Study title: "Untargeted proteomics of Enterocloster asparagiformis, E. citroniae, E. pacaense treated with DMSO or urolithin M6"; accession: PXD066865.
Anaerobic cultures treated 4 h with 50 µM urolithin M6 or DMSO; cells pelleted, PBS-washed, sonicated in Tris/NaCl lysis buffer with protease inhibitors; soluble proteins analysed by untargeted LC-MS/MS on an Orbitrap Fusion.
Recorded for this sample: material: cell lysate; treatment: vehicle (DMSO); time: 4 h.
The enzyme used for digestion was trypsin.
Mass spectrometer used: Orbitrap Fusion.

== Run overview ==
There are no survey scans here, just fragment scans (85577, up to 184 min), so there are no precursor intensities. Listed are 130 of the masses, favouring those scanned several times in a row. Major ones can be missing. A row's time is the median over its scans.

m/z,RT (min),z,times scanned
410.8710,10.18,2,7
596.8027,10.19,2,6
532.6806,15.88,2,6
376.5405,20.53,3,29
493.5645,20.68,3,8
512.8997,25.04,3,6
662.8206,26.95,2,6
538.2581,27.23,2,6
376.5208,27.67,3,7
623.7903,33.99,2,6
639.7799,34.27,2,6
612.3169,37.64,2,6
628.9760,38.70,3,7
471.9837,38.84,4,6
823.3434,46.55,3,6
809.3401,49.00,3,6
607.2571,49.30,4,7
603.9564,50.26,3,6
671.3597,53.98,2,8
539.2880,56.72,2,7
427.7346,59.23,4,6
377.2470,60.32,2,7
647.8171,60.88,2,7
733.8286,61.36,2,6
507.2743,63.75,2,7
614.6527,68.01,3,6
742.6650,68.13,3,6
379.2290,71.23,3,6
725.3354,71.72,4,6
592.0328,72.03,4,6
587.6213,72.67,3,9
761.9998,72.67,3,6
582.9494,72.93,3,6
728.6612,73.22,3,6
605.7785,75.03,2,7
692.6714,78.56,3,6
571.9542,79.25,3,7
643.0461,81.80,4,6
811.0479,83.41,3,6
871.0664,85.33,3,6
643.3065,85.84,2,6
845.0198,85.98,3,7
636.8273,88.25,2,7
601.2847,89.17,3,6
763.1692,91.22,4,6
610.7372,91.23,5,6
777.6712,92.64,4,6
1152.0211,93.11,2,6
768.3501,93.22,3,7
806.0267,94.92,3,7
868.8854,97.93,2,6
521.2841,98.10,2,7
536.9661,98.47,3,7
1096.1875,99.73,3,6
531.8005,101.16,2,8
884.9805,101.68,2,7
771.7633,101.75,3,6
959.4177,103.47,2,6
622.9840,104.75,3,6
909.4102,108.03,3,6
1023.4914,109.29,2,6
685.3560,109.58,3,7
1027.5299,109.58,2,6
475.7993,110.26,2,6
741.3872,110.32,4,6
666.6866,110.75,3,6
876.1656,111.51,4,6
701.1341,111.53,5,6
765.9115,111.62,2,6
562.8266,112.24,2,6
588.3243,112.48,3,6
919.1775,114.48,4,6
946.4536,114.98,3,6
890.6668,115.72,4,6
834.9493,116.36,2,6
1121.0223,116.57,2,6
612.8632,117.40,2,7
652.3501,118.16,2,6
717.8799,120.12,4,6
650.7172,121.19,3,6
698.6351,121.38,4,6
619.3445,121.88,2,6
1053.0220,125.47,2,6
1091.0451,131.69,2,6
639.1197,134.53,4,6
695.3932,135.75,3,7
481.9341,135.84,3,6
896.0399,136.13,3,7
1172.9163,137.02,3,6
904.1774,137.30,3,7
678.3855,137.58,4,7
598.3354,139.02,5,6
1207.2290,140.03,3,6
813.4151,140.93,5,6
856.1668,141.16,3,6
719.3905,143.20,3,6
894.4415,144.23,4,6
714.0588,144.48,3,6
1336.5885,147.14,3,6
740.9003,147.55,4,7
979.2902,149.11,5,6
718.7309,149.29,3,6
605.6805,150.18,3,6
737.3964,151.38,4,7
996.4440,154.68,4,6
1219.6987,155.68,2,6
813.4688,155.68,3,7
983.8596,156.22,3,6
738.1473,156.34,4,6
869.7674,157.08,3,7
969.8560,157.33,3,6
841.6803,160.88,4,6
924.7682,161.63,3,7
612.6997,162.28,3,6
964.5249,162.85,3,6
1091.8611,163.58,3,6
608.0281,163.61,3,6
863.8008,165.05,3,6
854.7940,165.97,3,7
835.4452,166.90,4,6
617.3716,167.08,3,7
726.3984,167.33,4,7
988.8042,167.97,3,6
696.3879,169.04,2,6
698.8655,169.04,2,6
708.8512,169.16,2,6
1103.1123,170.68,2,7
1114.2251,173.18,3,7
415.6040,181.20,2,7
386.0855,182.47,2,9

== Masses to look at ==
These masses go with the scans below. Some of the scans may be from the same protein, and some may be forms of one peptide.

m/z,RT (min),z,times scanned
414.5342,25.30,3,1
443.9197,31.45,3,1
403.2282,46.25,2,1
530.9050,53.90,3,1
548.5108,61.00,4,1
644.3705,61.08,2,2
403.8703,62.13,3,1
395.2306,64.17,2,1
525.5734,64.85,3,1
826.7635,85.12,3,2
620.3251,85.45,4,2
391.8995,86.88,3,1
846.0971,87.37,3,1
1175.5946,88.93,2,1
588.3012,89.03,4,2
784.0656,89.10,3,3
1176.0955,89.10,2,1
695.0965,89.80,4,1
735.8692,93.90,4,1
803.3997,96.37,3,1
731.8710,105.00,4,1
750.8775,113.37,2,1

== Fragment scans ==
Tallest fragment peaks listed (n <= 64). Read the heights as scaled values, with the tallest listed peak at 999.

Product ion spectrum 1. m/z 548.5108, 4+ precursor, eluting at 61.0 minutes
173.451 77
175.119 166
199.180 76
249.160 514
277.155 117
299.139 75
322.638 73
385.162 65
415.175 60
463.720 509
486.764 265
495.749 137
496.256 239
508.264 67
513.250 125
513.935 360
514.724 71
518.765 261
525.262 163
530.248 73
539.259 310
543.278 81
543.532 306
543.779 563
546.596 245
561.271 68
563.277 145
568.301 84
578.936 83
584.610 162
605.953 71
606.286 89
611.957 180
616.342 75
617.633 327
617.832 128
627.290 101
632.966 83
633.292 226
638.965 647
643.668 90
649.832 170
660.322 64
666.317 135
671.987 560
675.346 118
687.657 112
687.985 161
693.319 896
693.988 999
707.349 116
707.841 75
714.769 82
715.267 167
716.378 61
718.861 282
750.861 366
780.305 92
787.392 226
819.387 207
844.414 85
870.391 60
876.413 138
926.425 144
First choice: IYYNHSDYVGGM[Oxidation]RETTLR
Reliability: 0.98
Competing matches: -
Annotation: 175.12 y1, 518.77 y9++, 568.30 y10++, 649.83 y11++, 707.35 y12++, 750.86 y13++, 819.39 y14++, 546.60 y14+++, 876.41 y15++, 584.61 y15+++, 638.97 y16+++, 693.32 y17+++, 277.16 b2, 486.76 y9-CH4SO++, 617.83 y11-CH4SO++, 675.35 y12-CH4SO++, 718.86 y13-CH4SO++, 787.39 y14-CH4SO++, 844.41 y15-CH4SO++, 249.16 a2, 415.18 internal-YNH

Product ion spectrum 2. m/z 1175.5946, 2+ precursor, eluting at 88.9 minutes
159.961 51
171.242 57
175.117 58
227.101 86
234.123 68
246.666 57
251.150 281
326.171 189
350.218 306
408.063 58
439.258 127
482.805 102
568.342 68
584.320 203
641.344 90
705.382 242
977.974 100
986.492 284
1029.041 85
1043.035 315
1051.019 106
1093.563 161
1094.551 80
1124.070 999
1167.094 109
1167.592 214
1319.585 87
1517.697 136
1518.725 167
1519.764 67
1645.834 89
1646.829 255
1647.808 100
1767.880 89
First choice: LHVYAGPDHEQAAQKPEVLTF
Reliability: 0.90
Competing matches: -
Annotation: 705.38 y6, 251.15 b2, 350.22 b3, 584.32 b5, 641.34 b6, 1517.70 b14, 1167.09 prec-NH3++, 326.17 internal-PEV, 439.26 internal-PEVL, 1167.59 prec-NH3++ isotope

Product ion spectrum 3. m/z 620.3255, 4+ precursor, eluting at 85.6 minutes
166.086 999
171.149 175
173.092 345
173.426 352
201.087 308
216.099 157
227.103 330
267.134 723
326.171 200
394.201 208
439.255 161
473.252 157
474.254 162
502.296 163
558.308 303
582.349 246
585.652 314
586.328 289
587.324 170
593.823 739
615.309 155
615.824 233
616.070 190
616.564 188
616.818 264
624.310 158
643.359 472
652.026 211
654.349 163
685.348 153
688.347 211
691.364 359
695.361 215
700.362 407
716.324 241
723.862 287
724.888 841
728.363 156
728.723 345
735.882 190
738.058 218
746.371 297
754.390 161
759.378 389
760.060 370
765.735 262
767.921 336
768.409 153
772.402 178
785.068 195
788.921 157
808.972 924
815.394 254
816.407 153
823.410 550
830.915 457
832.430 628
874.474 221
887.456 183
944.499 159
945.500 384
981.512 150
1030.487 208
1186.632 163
First choice: KLHVYAGPDHEQAAQKPEVLTF
Reliability: 0.99
Competing matches: -
Annotation: 166.09 y1, 267.13 y2, 746.37 y20+++, 981.51 b9, 624.31 b11++, 688.35 b12++, 723.86 b13++, 759.38 b14++, 823.41 b15++, 887.46 b16++, 700.36 b19+++, 738.06 b20+++, 944.50 y8-NH3, 615.31 b11-H2O++, 615.82 prec-H2O++++, 616.07 prec-NH3++++, 326.17 internal-PEV, 439.26 internal-PEVL

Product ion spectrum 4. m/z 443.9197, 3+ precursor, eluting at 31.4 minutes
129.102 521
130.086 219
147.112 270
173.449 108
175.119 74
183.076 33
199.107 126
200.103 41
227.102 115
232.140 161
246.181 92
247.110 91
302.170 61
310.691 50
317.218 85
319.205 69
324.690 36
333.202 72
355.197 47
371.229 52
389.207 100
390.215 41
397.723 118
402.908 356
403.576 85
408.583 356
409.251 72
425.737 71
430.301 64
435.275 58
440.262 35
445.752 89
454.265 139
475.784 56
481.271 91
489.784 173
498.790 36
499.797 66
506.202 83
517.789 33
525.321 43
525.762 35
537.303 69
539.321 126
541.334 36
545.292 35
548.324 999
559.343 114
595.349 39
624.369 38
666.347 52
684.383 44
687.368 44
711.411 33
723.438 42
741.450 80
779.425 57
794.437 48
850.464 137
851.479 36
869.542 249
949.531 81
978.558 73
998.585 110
First choice: KPEK[Acetyl]VM[Oxidation]ELAVK
Reliability: 0.20
Competing matches: K[Acetyl]PEKVM[Oxidation]ELAVK - 0.15; anything else - 0.65
The site of the modification is ambiguous.
Annotation under the best match: 147.11 y1, 246.18 y2, 317.22 y3, 430.30 y4, 559.34 y5, 355.20 b3, 624.37 b5, 129.10 y1-H2O, 130.09 y1-NH3, 541.33 y5-H2O, 741.45 y7-CH4SO, 949.53 b8-CH4SO

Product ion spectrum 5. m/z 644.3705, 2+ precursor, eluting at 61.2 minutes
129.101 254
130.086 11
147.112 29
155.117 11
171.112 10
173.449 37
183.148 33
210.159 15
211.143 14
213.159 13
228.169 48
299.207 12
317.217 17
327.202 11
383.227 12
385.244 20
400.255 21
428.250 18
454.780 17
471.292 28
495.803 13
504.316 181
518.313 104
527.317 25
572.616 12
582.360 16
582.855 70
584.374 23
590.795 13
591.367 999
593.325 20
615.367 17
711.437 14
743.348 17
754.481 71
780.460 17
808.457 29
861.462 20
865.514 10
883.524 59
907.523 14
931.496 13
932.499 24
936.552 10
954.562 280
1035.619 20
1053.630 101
First choice: KPEKVM[Oxidation]ELAVK
Reliability: 0.45
Competing matches: anything else - 0.55
Annotation: 147.11 y1, 317.22 y3, 582.36 b5, 129.10 y1-H2O, 130.09 y1-NH3, 228.17 y2-H2O, 299.21 y3-H2O, 907.52 b8-CH4SO, 327.20 a3

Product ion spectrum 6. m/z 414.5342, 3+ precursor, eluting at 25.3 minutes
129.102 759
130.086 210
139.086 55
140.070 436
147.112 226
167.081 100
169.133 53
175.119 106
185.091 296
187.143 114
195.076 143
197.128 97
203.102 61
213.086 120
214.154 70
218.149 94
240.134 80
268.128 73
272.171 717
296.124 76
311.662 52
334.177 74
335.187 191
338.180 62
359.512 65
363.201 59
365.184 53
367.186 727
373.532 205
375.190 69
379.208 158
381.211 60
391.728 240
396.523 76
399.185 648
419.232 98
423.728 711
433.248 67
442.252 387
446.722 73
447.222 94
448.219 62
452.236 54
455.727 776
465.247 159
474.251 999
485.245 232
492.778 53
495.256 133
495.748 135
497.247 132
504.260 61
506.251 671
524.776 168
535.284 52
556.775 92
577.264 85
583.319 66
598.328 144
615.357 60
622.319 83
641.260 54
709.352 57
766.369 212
First choice: ETTLREM[Oxidation]M[Oxidation]AK
Reliability: 0.99
Competing matches: -
Annotation: 147.11 y1, 218.15 y2, 365.18 y3, 641.26 y5, 399.19 y6++, 455.73 y7++, 506.25 y8++, 556.78 y9++, 129.10 y1-H2O, 130.09 y1-NH3, 448.22 y4-CH4SO, 577.26 y5-CH4SO, 367.19 y6-CH4SO++, 423.73 y7-CH4SO++, 446.72 y7-H2O++, 474.25 y8-CH4SO++, 497.25 y8-H2O++, 524.78 y9-CH4SO++, 213.09 b2-H2O, 583.32 b5-H2O, 203.10 a2

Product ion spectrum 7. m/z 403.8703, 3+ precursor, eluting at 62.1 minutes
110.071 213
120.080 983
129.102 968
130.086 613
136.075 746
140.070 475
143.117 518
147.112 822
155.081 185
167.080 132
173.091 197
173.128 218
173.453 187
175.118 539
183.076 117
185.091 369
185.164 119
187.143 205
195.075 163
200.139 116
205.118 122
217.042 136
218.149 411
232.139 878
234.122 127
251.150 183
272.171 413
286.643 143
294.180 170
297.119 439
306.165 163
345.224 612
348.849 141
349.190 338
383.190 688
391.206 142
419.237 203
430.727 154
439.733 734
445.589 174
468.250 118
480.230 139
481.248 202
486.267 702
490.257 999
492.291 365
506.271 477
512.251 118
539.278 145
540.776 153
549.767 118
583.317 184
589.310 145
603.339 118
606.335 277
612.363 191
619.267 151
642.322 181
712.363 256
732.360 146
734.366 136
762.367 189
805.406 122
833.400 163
Against scan 6, this peptide measures about 31.99 Da lighter. The peaks in common include that scan's y1 and y2. Shifted by that mass, divided by the ion's charge: that scan's y6++ to 383.19, y7++ to 439.73, y8++ to 490.26, y9++ to 540.78.
First choice: ETTLREMMAK
Reliability: 0.99
Competing matches: -
Annotation: 147.11 y1, 218.15 y2, 349.19 y3, 480.23 y4, 383.19 y6++, 439.73 y7++, 490.26 y8++, 540.78 y9++, 129.10 y1-H2O, 130.09 y1-NH3, 200.14 y2-H2O, 430.73 y7-H2O++, 481.25 y8-H2O++, 583.32 b5-H2O, 712.36 b6-H2O

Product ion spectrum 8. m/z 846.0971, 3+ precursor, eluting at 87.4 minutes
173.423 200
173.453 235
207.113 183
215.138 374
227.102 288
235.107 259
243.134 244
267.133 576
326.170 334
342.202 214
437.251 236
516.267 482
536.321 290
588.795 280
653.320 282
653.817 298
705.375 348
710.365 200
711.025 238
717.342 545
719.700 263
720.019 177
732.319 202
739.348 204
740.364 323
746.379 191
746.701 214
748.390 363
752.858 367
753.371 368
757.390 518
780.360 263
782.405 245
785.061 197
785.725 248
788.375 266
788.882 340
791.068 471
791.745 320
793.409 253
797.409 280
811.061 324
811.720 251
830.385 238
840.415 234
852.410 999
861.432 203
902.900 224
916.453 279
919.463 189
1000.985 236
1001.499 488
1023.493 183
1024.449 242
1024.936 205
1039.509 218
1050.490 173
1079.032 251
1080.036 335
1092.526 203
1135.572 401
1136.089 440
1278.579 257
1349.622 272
Compared with scan 3, the neutral mass is about 58.00 Da heavier. The peaks in common include scan 3's y2. Moved by the same mass, divided by the ion's charge: scan 3's b9 to 1039.51, b11++ to 653.32, b12++ to 717.34, b13++ to 752.86, b14++ to 788.38.
First choice: K[Carboxymethyl]LHVYAGPDHEQAAQKPEVLTF
Reliability: 0.70
Competing matches: anything else - 0.30
Annotation: 267.13 y2, 705.38 y6, 919.46 y17++, 1000.99 y18++, 437.25 b3, 536.32 b4, 1039.51 b9, 588.80 b10++, 653.32 b11++, 717.34 b12++, 752.86 b13++, 788.38 b14++, 852.41 b15++, 916.45 b16++, 1079.03 b19++, 1135.57 b20++, 840.42 prec-NH3+++, 326.17 internal-PEV, 342.20 internal-EVL, 653.82 b11++ isotope, 788.88 b14++ isotope

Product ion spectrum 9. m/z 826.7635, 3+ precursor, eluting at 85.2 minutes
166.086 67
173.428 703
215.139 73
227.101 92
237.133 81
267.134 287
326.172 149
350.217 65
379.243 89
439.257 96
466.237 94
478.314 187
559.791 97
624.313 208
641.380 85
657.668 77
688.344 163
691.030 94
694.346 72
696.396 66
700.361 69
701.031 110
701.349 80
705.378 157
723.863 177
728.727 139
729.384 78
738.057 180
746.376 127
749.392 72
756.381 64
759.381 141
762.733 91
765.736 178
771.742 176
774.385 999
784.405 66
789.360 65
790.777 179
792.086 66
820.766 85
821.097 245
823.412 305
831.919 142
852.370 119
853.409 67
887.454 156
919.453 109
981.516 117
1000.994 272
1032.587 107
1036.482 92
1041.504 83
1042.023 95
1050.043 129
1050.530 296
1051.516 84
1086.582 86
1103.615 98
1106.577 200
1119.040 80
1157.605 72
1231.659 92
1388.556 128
The same neutral mass as scan 3, in a different charge state and at about the same time. The peaks in common include scan 3's b12++, b13++, b14++, b15++, b16++, y1, y2 and y20+++.
First choice: KLHVYAGPDHEQAAQKPEVLTF
Reliability: 0.99
Competing matches: -
Annotation: 166.09 y1, 267.13 y2, 705.38 y6, 1032.59 y9, 1103.62 y10, 1231.66 y11, 749.39 y13++, 919.45 y17++, 1000.99 y18++, 1050.53 y19++, 1119.04 y20++, 746.38 y20+++, 379.24 b3, 478.31 b4, 641.38 b5, 981.52 b9, 559.79 b10++, 624.31 b11++, 688.34 b12++, 723.86 b13++, 759.38 b14++, 823.41 b15++, 887.45 b16++, 1050.04 b19++, 1106.58 b20++, 1086.58 y10-NH3, 1042.02 y19-NH3++, 1041.50 b19-NH3++, 820.77 prec-H2O+++, 821.10 prec-NH3+++, 215.14 internal-LT, 227.10 internal-PE, 237.13 internal-HV, 326.17 internal-PEV, 350.22 internal-LHV, 439.26 internal-PEVL

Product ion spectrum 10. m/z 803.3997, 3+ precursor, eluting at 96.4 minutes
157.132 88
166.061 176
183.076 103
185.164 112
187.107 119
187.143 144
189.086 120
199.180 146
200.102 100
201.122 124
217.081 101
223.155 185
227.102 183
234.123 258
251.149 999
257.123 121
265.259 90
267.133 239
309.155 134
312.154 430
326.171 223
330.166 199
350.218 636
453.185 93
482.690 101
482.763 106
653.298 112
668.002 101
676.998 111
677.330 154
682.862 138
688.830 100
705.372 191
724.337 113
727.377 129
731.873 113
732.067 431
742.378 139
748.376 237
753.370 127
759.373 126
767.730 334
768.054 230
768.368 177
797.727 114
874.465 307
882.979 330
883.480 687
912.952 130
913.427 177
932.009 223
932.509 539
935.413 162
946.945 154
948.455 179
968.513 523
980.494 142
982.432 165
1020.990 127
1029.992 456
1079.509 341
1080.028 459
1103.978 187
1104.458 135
First choice: no confident match

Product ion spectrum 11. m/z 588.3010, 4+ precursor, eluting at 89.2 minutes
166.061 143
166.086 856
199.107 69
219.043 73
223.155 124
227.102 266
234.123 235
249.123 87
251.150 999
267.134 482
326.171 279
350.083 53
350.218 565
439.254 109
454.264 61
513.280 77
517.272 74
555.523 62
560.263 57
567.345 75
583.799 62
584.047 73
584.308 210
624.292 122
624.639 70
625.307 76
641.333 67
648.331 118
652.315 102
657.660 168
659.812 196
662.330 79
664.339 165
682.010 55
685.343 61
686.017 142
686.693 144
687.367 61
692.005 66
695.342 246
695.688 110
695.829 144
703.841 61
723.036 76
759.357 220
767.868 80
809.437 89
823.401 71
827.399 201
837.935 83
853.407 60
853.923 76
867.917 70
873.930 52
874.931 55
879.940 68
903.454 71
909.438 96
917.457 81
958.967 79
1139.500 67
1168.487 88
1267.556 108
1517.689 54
The same neutral mass as scan 2, at another charge and at about the same time. The peaks in common include scan 2's b2, b3 and b6.
First choice: LHVYAGPDHEQAAQKPEVLTF
Reliability: 0.99
Competing matches: -
Annotation: 166.09 y1, 267.13 y2, 251.15 b2, 350.22 b3, 513.28 b4, 641.33 b6, 560.26 b10++, 624.29 b11++, 659.81 b12++, 759.36 b14++, 823.40 b15++, 624.64 b17+++, 657.66 b18+++, 249.12 y2-H2O, 687.37 y6-H2O, 874.93 y16-H2O++, 223.16 a2, 583.80 prec-H2O++++, 584.05 prec-NH3++++, 199.11 internal-PE-CO, 227.10 internal-PE, 326.17 internal-PEV, 439.25 internal-PEVL, 454.26 internal-KPEV

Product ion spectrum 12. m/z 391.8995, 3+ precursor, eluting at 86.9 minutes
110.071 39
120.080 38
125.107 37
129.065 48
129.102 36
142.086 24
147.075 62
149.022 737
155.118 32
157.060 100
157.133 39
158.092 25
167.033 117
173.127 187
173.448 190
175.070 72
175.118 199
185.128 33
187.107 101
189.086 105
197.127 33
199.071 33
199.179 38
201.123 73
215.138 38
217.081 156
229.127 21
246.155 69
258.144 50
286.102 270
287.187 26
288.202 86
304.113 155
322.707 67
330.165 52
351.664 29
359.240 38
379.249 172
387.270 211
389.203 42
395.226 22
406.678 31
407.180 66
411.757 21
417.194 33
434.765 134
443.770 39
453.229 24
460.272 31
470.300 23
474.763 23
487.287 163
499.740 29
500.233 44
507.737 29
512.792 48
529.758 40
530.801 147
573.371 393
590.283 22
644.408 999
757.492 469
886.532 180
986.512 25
First choice: LSSEIAK[Carboxymethyl]VLR
Reliability: 0.75
Competing matches: anything else - 0.25
Annotation: 175.12 y1, 288.20 y2, 387.27 y3, 573.37 y4, 287.19 y4++, 644.41 y5, 322.71 y5++, 757.49 y6, 379.25 y6++, 886.53 y7, 443.77 y7++, 487.29 y8++, 530.80 y9++, 201.12 b2, 417.19 b4, 158.09 y1-NH3, 434.77 y7-H2O++, 173.13 a2, 389.20 a4, 147.08 internal-SS-CO, 157.06 internal-SS-H2O, 157.13 internal-IA-CO, 175.07 internal-SS, 185.13 internal-IA, 189.09 internal-SE-CO, 199.07 internal-SE-H2O, 217.08 internal-SE, 258.14 internal-AK[Carboxymethyl], 286.10 internal-SSE-H2O, 304.11 internal-SSE, 330.17 internal-SEI

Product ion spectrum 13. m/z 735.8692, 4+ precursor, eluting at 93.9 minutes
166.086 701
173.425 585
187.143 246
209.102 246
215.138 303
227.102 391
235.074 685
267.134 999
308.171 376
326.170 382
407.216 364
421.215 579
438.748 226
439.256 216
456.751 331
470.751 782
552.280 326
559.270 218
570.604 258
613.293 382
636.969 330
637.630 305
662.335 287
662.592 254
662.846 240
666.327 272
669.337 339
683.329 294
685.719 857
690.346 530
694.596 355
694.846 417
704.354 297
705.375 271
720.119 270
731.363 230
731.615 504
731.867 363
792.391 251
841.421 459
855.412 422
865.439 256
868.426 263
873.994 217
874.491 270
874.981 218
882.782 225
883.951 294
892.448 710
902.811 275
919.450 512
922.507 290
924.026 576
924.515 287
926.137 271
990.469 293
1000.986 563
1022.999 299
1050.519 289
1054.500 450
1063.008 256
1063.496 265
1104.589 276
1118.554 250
Relative to scan 3, the neutral mass is about 462.17 Da heavier. Recurring here: scan 3's y1 and y2. Shifted by that mass, divided by the ion's charge: that scan's b11++ to 855.41 (b15++ here), b14++ to 990.47 (b18++ here), b15++ to 1054.50 (b19++ here), b16++ to 1118.55 (b20++ here).
First choice: SM[Oxidation]IDKLHVYAGPDHEQAAQKPEVLTF
Reliability: 0.99
Competing matches: -
Annotation: 166.09 y1, 267.13 y2, 705.38 y6, 883.95 y16++, 919.45 y17++, 1000.99 y18++, 1050.52 y19++, 902.81 y24+++, 235.07 b2, 704.35 b6, 841.42 b7, 421.22 b7++, 470.75 b8++, 552.28 b9++, 855.41 b15++, 570.60 b15+++, 613.29 b16+++, 636.97 b17+++, 990.47 b18++, 1054.50 b19++, 1118.55 b20++, 731.36 prec-H2O++++, 731.62 prec-NH3++++, 187.14 internal-LT-CO, 215.14 internal-LT, 227.10 internal-PE, 326.17 internal-PEV, 439.26 internal-PEVL, 731.87 prec-NH3++++ isotope

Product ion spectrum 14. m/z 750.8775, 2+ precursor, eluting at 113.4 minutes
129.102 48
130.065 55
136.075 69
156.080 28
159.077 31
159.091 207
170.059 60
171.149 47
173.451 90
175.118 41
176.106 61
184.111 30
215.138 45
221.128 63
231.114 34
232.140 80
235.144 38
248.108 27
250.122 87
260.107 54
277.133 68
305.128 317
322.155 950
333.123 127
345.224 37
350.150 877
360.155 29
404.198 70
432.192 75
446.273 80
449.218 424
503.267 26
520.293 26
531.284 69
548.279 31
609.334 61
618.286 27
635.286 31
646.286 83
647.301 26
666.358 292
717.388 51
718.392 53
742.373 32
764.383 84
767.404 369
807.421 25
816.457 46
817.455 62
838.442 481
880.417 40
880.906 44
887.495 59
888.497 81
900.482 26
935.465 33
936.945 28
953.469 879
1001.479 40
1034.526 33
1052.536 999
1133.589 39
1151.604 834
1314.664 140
First choice: WYVVDATGYTLGR
Reliability: 0.99
Competing matches: -
Annotation: 175.12 y1, 232.14 y2, 345.22 y3, 446.27 y4, 609.33 y5, 666.36 y6, 767.40 y7, 838.44 y8, 953.47 y9, 1052.54 y10, 1151.60 y11, 1314.66 y12, 350.15 b2, 449.22 b3, 935.47 y9-H2O, 1034.53 y10-H2O, 1133.59 y11-H2O, 322.16 a2, 159.08 internal-TG, 215.14 internal-TL, 136.08 immonium Y, 159.09 immonium W

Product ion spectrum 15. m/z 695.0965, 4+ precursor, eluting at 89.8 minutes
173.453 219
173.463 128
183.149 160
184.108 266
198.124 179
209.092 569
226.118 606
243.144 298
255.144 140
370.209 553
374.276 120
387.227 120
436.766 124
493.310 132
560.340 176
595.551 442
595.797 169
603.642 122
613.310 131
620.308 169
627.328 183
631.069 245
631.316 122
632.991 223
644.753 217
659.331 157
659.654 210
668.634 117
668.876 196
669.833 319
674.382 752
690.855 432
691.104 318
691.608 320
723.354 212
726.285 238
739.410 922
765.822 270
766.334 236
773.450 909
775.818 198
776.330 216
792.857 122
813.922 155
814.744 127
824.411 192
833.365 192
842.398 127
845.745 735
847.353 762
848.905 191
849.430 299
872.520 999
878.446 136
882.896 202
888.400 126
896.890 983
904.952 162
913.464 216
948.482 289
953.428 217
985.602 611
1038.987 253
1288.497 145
First choice: NKPIFTPHM[+15.9949]DC[+58.0055]GDYVIVVNADKVK
Reliability: 0.90
Competing matches: -
Annotation: 374.28 y3, 560.34 y5, 674.38 y6, 773.45 y7, 387.23 y7++, 872.52 y8, 436.77 y8++, 985.60 y9, 493.31 y9++, 1038.99 y18++, 845.75 y22+++, 243.14 b2, 765.82 b13++, 847.35 b14++, 896.89 b15++, 953.43 b16++, 226.12 b2-NH3

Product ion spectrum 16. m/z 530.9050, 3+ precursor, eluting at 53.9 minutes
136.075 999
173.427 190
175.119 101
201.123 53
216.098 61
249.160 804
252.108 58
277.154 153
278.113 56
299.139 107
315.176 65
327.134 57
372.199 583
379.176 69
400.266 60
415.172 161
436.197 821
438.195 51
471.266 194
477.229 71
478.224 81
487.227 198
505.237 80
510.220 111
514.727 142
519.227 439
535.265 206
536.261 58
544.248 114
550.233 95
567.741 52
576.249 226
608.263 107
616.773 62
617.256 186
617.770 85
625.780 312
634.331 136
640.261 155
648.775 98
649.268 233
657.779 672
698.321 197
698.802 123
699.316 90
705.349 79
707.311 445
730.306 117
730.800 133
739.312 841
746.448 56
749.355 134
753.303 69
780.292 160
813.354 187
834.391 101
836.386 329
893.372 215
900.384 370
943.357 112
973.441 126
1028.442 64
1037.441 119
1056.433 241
Compared with scan 1, the neutral mass is about 600.32 Da lighter. Recurring here: scan 1's b2 and y1. Shifted by that mass, divided by the ion's charge: scan 1's y14++ to 519.23 (y9++ here), y15++ to 576.25 (y10++ here).
First choice: IYYNHSDYVGGM[Oxidation]R
Reliability: 0.99
Competing matches: -
Annotation: 175.12 y1, 379.18 y3, 436.20 y4, 535.27 y5, 698.32 y6, 813.35 y7, 900.38 y8, 1037.44 y9, 519.23 y9++, 576.25 y10++, 657.78 y11++, 739.31 y12++, 277.15 b2, 893.37 b7, 1056.43 b8, 315.18 y3-CH4SO, 372.20 y4-CH4SO, 471.27 y5-CH4SO, 634.33 y6-CH4SO, 749.36 y7-CH4SO, 836.39 y8-CH4SO, 973.44 y9-CH4SO, 487.23 y9-CH4SO++, 510.22 y9-H2O++, 544.25 y10-CH4SO++, 567.74 y10-NH3++, 625.78 y11-CH4SO++, 648.78 y11-H2O++, 649.27 y11-NH3++, 707.31 y12-CH4SO++, 730.31 y12-H2O++, 730.80 y12-NH3++, 249.16 a2, 1028.44 a8, 252.11 internal-NH, 278.11 internal-YN, 299.14 internal-YY-CO, 327.13 internal-YY, 415.17 internal-YNH, 136.08 immonium Y

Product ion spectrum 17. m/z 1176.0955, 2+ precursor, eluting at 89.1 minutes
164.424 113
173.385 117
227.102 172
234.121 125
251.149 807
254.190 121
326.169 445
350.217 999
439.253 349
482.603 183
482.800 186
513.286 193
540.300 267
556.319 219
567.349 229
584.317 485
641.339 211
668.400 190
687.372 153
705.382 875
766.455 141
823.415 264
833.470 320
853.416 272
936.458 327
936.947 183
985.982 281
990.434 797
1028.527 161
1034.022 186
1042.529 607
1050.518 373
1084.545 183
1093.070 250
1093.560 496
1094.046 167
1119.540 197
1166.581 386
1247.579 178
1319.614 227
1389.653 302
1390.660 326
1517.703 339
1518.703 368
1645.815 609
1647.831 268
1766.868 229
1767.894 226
First choice: LHVYAGPDHEQAAQKPEVLTF selected as M+1
Reliability: 0.99
Competing matches: -
Annotation: 705.38 y6, 833.47 y7, 1766.87 y16, 1050.52 y19++, 251.15 b2, 350.22 b3, 513.29 b4, 584.32 b5, 641.34 b6, 853.42 b8, 1119.54 b10, 1247.58 b11, 1389.65 b13, 1517.70 b14, 1645.82 b15, 823.42 b15++, 936.46 b17++, 985.98 b18++, 1042.53 b19++, 1093.07 b20++, 687.37 y6-H2O, 1034.02 b19-NH3++, 1084.55 b20-NH3++, 556.32 a5, 1166.58 prec-H2O++, 227.10 internal-PE, 326.17 internal-PEV, 439.25 internal-PEVL, 540.30 internal-PEVLT, 1390.66 b13 isotope, 1518.70 b14 isotope

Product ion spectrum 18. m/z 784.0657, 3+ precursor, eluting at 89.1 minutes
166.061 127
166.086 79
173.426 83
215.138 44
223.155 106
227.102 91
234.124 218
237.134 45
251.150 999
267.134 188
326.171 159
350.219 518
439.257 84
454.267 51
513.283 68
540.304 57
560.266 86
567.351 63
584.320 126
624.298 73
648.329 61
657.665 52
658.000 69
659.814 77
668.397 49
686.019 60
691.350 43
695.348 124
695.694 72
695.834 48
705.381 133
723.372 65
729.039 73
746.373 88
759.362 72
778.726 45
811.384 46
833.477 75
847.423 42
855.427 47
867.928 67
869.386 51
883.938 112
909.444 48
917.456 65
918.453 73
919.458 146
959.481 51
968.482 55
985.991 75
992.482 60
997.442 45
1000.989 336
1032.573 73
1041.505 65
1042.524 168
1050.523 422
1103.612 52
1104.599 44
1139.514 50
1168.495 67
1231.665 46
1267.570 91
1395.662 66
Same neutral mass as scan 11, in a different charge state and at about the same time. Recurring here: that scan's b3, b4, b10++, b11++, b12++, b14++, y1 and y2.
First choice: LHVYAGPDHEQAAQKPEVLTF
Reliability: 0.99
Competing matches: -
Annotation: 166.09 y1, 267.13 y2, 705.38 y6, 833.48 y7, 1032.57 y9, 1103.61 y10, 1231.67 y11, 855.43 y15++, 883.94 y16++, 919.46 y17++, 1000.99 y18++, 1050.52 y19++, 746.37 y20+++, 251.15 b2, 350.22 b3, 513.28 b4, 584.32 b5, 560.27 b10++, 624.30 b11++, 659.81 b12++, 759.36 b14++, 985.99 b18++, 1042.52 b19++, 992.48 y18-NH3++, 223.16 a2, 215.14 internal-LT, 227.10 internal-PE, 237.13 internal-HV, 326.17 internal-PEV, 439.26 internal-PEVL, 454.27 internal-KPEV, 540.30 internal-PEVLT

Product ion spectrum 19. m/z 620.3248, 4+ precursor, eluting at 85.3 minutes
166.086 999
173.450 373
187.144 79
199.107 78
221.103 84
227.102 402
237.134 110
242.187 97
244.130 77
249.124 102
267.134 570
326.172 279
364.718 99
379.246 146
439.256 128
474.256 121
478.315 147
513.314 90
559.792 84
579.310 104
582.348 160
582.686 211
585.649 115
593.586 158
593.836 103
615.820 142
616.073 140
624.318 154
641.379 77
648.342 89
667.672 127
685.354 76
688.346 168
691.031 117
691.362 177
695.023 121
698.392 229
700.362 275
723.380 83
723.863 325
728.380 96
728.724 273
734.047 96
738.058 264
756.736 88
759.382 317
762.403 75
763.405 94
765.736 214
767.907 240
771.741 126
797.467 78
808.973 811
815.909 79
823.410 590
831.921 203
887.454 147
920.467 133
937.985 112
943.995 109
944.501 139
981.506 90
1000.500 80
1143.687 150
Same neutral mass as scan 9, at another charge and at about the same time. Shared peaks include scan 9's b11++, b12++, b13++, b14++, b15++, b16++, y1 and y2.
First choice: KLHVYAGPDHEQAAQKPEVLTF
Reliability: 0.99
Competing matches: -
Annotation: 166.09 y1, 267.13 y2, 667.67 y18+++, 242.19 b2, 379.25 b3, 478.32 b4, 641.38 b5, 981.51 b9, 559.79 b10++, 624.32 b11++, 688.35 b12++, 723.86 b13++, 759.38 b14++, 823.41 b15++, 887.45 b16++, 1000.50 b18++, 700.36 b19+++, 738.06 b20+++, 771.74 b21+++, 249.12 y2-H2O, 944.50 y8-NH3, 615.82 prec-H2O++++, 616.07 prec-NH3++++, 199.11 internal-PE-CO, 227.10 internal-PE, 237.13 internal-HV, 326.17 internal-PEV, 439.26 internal-PEVL

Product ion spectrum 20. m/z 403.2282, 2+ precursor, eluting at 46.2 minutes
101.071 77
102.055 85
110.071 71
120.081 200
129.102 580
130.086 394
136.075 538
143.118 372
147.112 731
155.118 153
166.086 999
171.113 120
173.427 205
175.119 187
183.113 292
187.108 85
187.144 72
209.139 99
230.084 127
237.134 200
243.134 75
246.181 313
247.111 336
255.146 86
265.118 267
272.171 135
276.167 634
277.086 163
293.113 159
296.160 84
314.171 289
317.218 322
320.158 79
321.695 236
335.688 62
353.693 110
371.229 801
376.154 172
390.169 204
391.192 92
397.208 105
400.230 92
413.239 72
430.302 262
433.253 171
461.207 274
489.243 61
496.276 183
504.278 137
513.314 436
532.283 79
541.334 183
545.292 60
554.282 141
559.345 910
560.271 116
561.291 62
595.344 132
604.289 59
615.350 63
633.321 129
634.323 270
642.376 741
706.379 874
First choice: VM[Oxidation]ELAVK
Reliability: 0.99
Competing matches: -
Annotation: 147.11 y1, 246.18 y2, 317.22 y3, 430.30 y4, 559.35 y5, 706.38 y6, 353.69 y6++, 247.11 b2, 376.15 b3, 560.27 b5, 129.10 y1-H2O, 130.09 y1-NH3, 541.33 y5-H2O, 321.70 y6-CH4SO++, 183.11 b2-CH4SO, 496.28 b5-CH4SO, 595.34 b6-CH4SO, 532.28 a5, 371.23 prec-CH4SO++, 296.16 internal-ELA-H2O, 314.17 internal-ELA, 390.17 internal-M[Oxidation]EL, 413.24 internal-ELAV, 461.21 internal-M[Oxidation]ELA, 102.06 immonium E

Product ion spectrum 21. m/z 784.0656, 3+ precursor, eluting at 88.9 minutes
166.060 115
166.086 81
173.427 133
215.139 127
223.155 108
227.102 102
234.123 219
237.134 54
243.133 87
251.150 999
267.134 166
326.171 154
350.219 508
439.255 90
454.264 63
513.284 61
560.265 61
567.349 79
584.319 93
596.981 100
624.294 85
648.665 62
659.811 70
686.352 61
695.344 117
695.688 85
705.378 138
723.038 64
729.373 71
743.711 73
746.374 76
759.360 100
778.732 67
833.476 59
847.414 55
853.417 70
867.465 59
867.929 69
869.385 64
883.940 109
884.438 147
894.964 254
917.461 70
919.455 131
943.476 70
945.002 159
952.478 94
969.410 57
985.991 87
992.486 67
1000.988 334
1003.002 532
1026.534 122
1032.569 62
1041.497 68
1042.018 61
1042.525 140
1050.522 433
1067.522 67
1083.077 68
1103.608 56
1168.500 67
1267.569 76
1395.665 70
Same neutral mass as scan 11, in a different charge state and at about the same time. Shared peaks include that scan's b3, b4, b10++, b11++, b12++, b14++, y1 and y2.
First choice: LHVYAGPDHEQAAQKPEVLTF
Reliability: 0.99
Competing matches: -
Annotation: 166.09 y1, 267.13 y2, 705.38 y6, 833.48 y7, 1032.57 y9, 1103.61 y10, 883.94 y16++, 919.46 y17++, 1000.99 y18++, 1050.52 y19++, 746.37 y20+++, 251.15 b2, 350.22 b3, 513.28 b4, 584.32 b5, 853.42 b8, 560.27 b10++, 624.29 b11++, 659.81 b12++, 759.36 b14++, 985.99 b18++, 1042.53 b19++, 1042.02 y19-NH3++, 223.16 a2, 215.14 internal-LT, 227.10 internal-PE, 237.13 internal-HV, 326.17 internal-PEV, 439.26 internal-PEVL, 454.26 internal-KPEV, 884.44 y16++ isotope

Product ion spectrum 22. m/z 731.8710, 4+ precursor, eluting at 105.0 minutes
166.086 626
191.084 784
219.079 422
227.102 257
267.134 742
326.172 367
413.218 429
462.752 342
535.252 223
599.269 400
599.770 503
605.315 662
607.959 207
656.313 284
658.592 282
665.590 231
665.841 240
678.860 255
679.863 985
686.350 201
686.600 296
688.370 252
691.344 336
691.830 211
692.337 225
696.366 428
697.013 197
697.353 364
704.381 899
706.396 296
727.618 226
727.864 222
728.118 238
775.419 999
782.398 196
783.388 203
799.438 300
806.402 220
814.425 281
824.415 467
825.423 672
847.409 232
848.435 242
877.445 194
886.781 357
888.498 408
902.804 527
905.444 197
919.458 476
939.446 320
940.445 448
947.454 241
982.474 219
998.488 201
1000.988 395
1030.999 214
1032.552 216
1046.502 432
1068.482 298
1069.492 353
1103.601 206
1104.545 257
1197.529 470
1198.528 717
Compared with scan 13, this peptide measures about 15.99 Da lighter. The peaks in common include scan 13's y1, y2, y17++, y18++ and y24+++. Moved by the same mass, divided by the ion's charge: scan 13's b2 to 219.08, b6 to 688.37, b7 to 825.42, b7++ to 413.22, b8++ to 462.75.
First choice: SMIDKLHVYAGPDHEQAAQKPEVLTF
Reliability: 0.90
Competing matches: -
Annotation: 166.09 y1, 267.13 y2, 1103.60 y10, 919.46 y17++, 1000.99 y18++, 902.80 y24+++, 219.08 b2, 688.37 b6, 825.42 b7, 413.22 b7++, 462.75 b8++, 847.41 b15++, 607.96 b16+++, 982.47 b18++, 1046.50 b19++, 886.78 b24+++, 191.08 a2, 727.62 prec-NH3++++, 326.17 internal-PEV, 727.86 prec-NH3++++ isotope, 728.12 prec-NH3++++ 2nd isotope

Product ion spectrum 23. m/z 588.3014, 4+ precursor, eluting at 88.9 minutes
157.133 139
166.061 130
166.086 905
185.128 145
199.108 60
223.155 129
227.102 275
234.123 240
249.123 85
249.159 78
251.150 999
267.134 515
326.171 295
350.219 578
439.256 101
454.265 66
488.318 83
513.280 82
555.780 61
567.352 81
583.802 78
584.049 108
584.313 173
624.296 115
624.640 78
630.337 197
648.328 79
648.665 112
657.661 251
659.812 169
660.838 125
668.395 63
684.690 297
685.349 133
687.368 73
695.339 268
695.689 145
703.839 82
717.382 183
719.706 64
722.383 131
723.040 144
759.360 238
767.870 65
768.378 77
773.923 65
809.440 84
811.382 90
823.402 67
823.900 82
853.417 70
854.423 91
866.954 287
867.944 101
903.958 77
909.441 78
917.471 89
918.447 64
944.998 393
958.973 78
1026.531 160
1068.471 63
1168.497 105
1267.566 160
Same neutral mass as scan 18, in a different charge state and at about the same time. Recurring here: that scan's b3, b4, b5, b11++, b12++, b14++, y1 and y2.
First choice: LHVYAGPDHEQAAQKPEVLTF
Reliability: 0.99
Competing matches: -
Annotation: 166.09 y1, 267.13 y2, 251.15 b2, 350.22 b3, 513.28 b4, 584.31 b5, 853.42 b8, 624.30 b11++, 659.81 b12++, 759.36 b14++, 823.40 b15++, 624.64 b17+++, 657.66 b18+++, 249.12 y2-H2O, 687.37 y6-H2O, 223.16 a2, 583.80 prec-H2O++++, 584.05 prec-NH3++++, 199.11 internal-PE-CO, 227.10 internal-PE, 326.17 internal-PEV, 439.26 internal-PEVL, 454.27 internal-KPEV, 823.90 b15++ isotope

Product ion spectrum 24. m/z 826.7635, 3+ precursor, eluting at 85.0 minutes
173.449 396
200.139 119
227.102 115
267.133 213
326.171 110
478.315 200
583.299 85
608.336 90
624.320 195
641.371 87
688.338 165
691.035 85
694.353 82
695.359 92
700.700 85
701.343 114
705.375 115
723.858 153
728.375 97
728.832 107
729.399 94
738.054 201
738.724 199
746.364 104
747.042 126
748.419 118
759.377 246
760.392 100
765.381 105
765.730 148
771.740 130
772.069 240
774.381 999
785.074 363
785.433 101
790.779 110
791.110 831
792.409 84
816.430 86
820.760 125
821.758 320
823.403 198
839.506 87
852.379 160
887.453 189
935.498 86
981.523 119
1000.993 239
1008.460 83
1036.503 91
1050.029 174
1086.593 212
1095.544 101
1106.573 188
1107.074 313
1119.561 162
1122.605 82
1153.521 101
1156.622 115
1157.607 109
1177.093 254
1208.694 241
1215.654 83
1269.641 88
Same precursor as scan 9 and at about the same time. Recurring here: that scan's b15++, b16++, b19++, b20++, y2, y6, y18++ and y20+++.
First choice: KLHVYAGPDHEQAAQKPEVLTF
Reliability: 0.99
Competing matches: -
Annotation: 267.13 y2, 608.34 y5, 705.38 y6, 1000.99 y18++, 746.36 y20+++, 478.32 b4, 641.37 b5, 981.52 b9, 624.32 b11++, 688.34 b12++, 723.86 b13++, 759.38 b14++, 823.40 b15++, 887.45 b16++, 1050.03 b19++, 1106.57 b20++, 1086.59 y10-NH3, 820.76 prec-H2O+++, 326.17 internal-PEV, 1107.07 b20++ isotope

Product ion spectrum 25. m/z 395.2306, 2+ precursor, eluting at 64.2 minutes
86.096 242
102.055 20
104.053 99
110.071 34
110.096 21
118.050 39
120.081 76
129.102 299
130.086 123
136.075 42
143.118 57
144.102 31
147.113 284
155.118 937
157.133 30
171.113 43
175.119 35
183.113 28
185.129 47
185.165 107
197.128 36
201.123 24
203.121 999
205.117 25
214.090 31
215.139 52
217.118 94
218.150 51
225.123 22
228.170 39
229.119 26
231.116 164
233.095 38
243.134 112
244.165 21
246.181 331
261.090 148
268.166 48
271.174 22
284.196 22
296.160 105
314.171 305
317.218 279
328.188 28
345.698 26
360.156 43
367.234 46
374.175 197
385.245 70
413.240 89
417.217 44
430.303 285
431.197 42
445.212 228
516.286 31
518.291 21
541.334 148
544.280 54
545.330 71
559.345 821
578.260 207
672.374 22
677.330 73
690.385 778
Compared with scan 20, the neutral mass is about 16.00 Da lighter. The peaks in common include scan 20's y1, y2, y3, y4 and y5. Moved by the same mass, divided by the ion's charge: that scan's b2 to 231.12, b3 to 360.16, b5 to 544.28, y6 to 690.39, y6++ to 345.70.
First choice: VMELAVK
Reliability: 0.99
Competing matches: -
Annotation: 147.11 y1, 246.18 y2, 317.22 y3, 430.30 y4, 559.35 y5, 690.39 y6, 345.70 y6++, 231.12 b2, 360.16 b3, 544.28 b5, 129.10 y1-H2O, 130.09 y1-NH3, 228.17 y2-H2O, 541.33 y5-H2O, 672.37 y6-H2O, 203.12 a2, 516.29 a5, 143.12 internal-AV-CO, 157.13 internal-LA-CO, 171.11 internal-AV, 185.13 internal-LA, 215.14 internal-EL-CO, 225.12 internal-EL-H2O, 233.10 internal-ME-CO, 243.13 internal-EL, 261.09 internal-ME, 284.20 internal-LAV, 296.16 internal-ELA-H2O, 314.17 internal-ELA, 374.18 internal-MEL, 413.24 internal-ELAV, 445.21 internal-MELA, 86.10 immonium L/I, 102.06 immonium E, 104.05 immonium M

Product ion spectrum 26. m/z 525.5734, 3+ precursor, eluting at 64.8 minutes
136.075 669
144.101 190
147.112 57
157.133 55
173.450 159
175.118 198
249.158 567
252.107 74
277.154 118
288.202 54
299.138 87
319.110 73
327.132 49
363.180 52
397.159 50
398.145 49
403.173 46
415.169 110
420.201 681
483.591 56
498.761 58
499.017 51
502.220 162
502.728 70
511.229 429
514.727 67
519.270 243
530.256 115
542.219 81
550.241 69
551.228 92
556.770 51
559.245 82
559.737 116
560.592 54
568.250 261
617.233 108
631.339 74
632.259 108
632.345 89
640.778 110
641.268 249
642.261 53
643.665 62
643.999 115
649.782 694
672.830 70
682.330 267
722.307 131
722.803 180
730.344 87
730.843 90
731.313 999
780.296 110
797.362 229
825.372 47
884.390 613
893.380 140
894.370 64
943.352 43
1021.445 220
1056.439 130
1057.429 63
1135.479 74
Relative to scan 16, this peptide measures about 15.99 Da lighter. The peaks in common include that scan's b2, b7, b8 and y1. Moved by the same mass: that scan's y3 to 363.18, y4 to 420.20, y5 to 519.27, y6 to 682.33, y7 to 797.36.
First choice: IYYNHSDYVGGMR
Reliability: 0.99
Competing matches: -
Annotation: 175.12 y1, 363.18 y3, 420.20 y4, 519.27 y5, 682.33 y6, 797.36 y7, 884.39 y8, 1021.45 y9, 511.23 y9++, 568.25 y10++, 649.78 y11++, 731.31 y12++, 277.15 b2, 893.38 b7, 1056.44 b8, 403.17 y4-NH3, 502.22 y9-H2O++, 559.25 y10-H2O++, 559.74 y10-NH3++, 640.78 y11-H2O++, 641.27 y11-NH3++, 722.31 y12-H2O++, 722.80 y12-NH3++, 249.16 a2, 252.11 internal-NH, 299.14 internal-YY-CO, 327.13 internal-YY, 415.17 internal-YNH, 136.08 immonium Y

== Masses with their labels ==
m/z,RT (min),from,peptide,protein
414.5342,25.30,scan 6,ETTLREM[Oxidation]M[Oxidation]AK,rplM
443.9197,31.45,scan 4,KPEK[Acetyl]VM[Oxidation]ELAVK (only a guess),"rplM, if the peptide is right"
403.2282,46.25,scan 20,VM[Oxidation]ELAVK,rplM
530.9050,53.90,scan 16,IYYNHSDYVGGM[Oxidation]R,rplM
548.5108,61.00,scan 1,IYYNHSDYVGGM[Oxidation]RETTLR,rplM
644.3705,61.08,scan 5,KPEKVM[Oxidation]ELAVK (only a guess),"rplM, if the peptide is right"
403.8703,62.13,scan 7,ETTLREMMAK,rplM
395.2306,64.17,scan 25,VMELAVK,rplM
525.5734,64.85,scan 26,IYYNHSDYVGGMR,rplM
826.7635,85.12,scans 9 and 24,KLHVYAGPDHEQAAQKPEVLTF,rplM
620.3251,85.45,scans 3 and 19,KLHVYAGPDHEQAAQKPEVLTF,rplM
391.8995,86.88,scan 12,LSSEIAK[Carboxymethyl]VLR (uncertain),"rplM, if the peptide is right"
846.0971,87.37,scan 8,K[Carboxymethyl]LHVYAGPDHEQAAQKPEVLTF (uncertain),"rplM, if the peptide is right"
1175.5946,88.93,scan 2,LHVYAGPDHEQAAQKPEVLTF,rplM
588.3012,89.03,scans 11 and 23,LHVYAGPDHEQAAQKPEVLTF,rplM
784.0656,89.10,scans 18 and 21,LHVYAGPDHEQAAQKPEVLTF,rplM
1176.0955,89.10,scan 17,LHVYAGPDHEQAAQKPEVLTF selected as M+1,rplM
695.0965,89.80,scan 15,NKPIFTPHM[+15.9949]DC[+58.0055]GDYVIVVNADKVK,rplM
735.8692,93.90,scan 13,SM[Oxidation]IDKLHVYAGPDHEQAAQKPEVLTF,rplM
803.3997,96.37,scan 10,unknown,-
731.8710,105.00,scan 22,SMIDKLHVYAGPDHEQAAQKPEVLTF,rplM
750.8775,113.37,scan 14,WYVVDATGYTLGR,rplM

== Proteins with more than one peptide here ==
- Scans 1, 2, 3, 6, 7, 9, 11, 13, 14, 15, 16, 17, 18, 19, 20, 21, 22, 23, 24, 25 and 26: 9 peptides of Large ribosomal subunit protein uL13 (rplM, A0A3E2V8N2, Enterocloster citroniae). These scans cover residues 15-27, 40-63, 73-95, 100-106 and 117-142 of its 142 residues. Scans 4, 5, 8 and 12 may belong here too.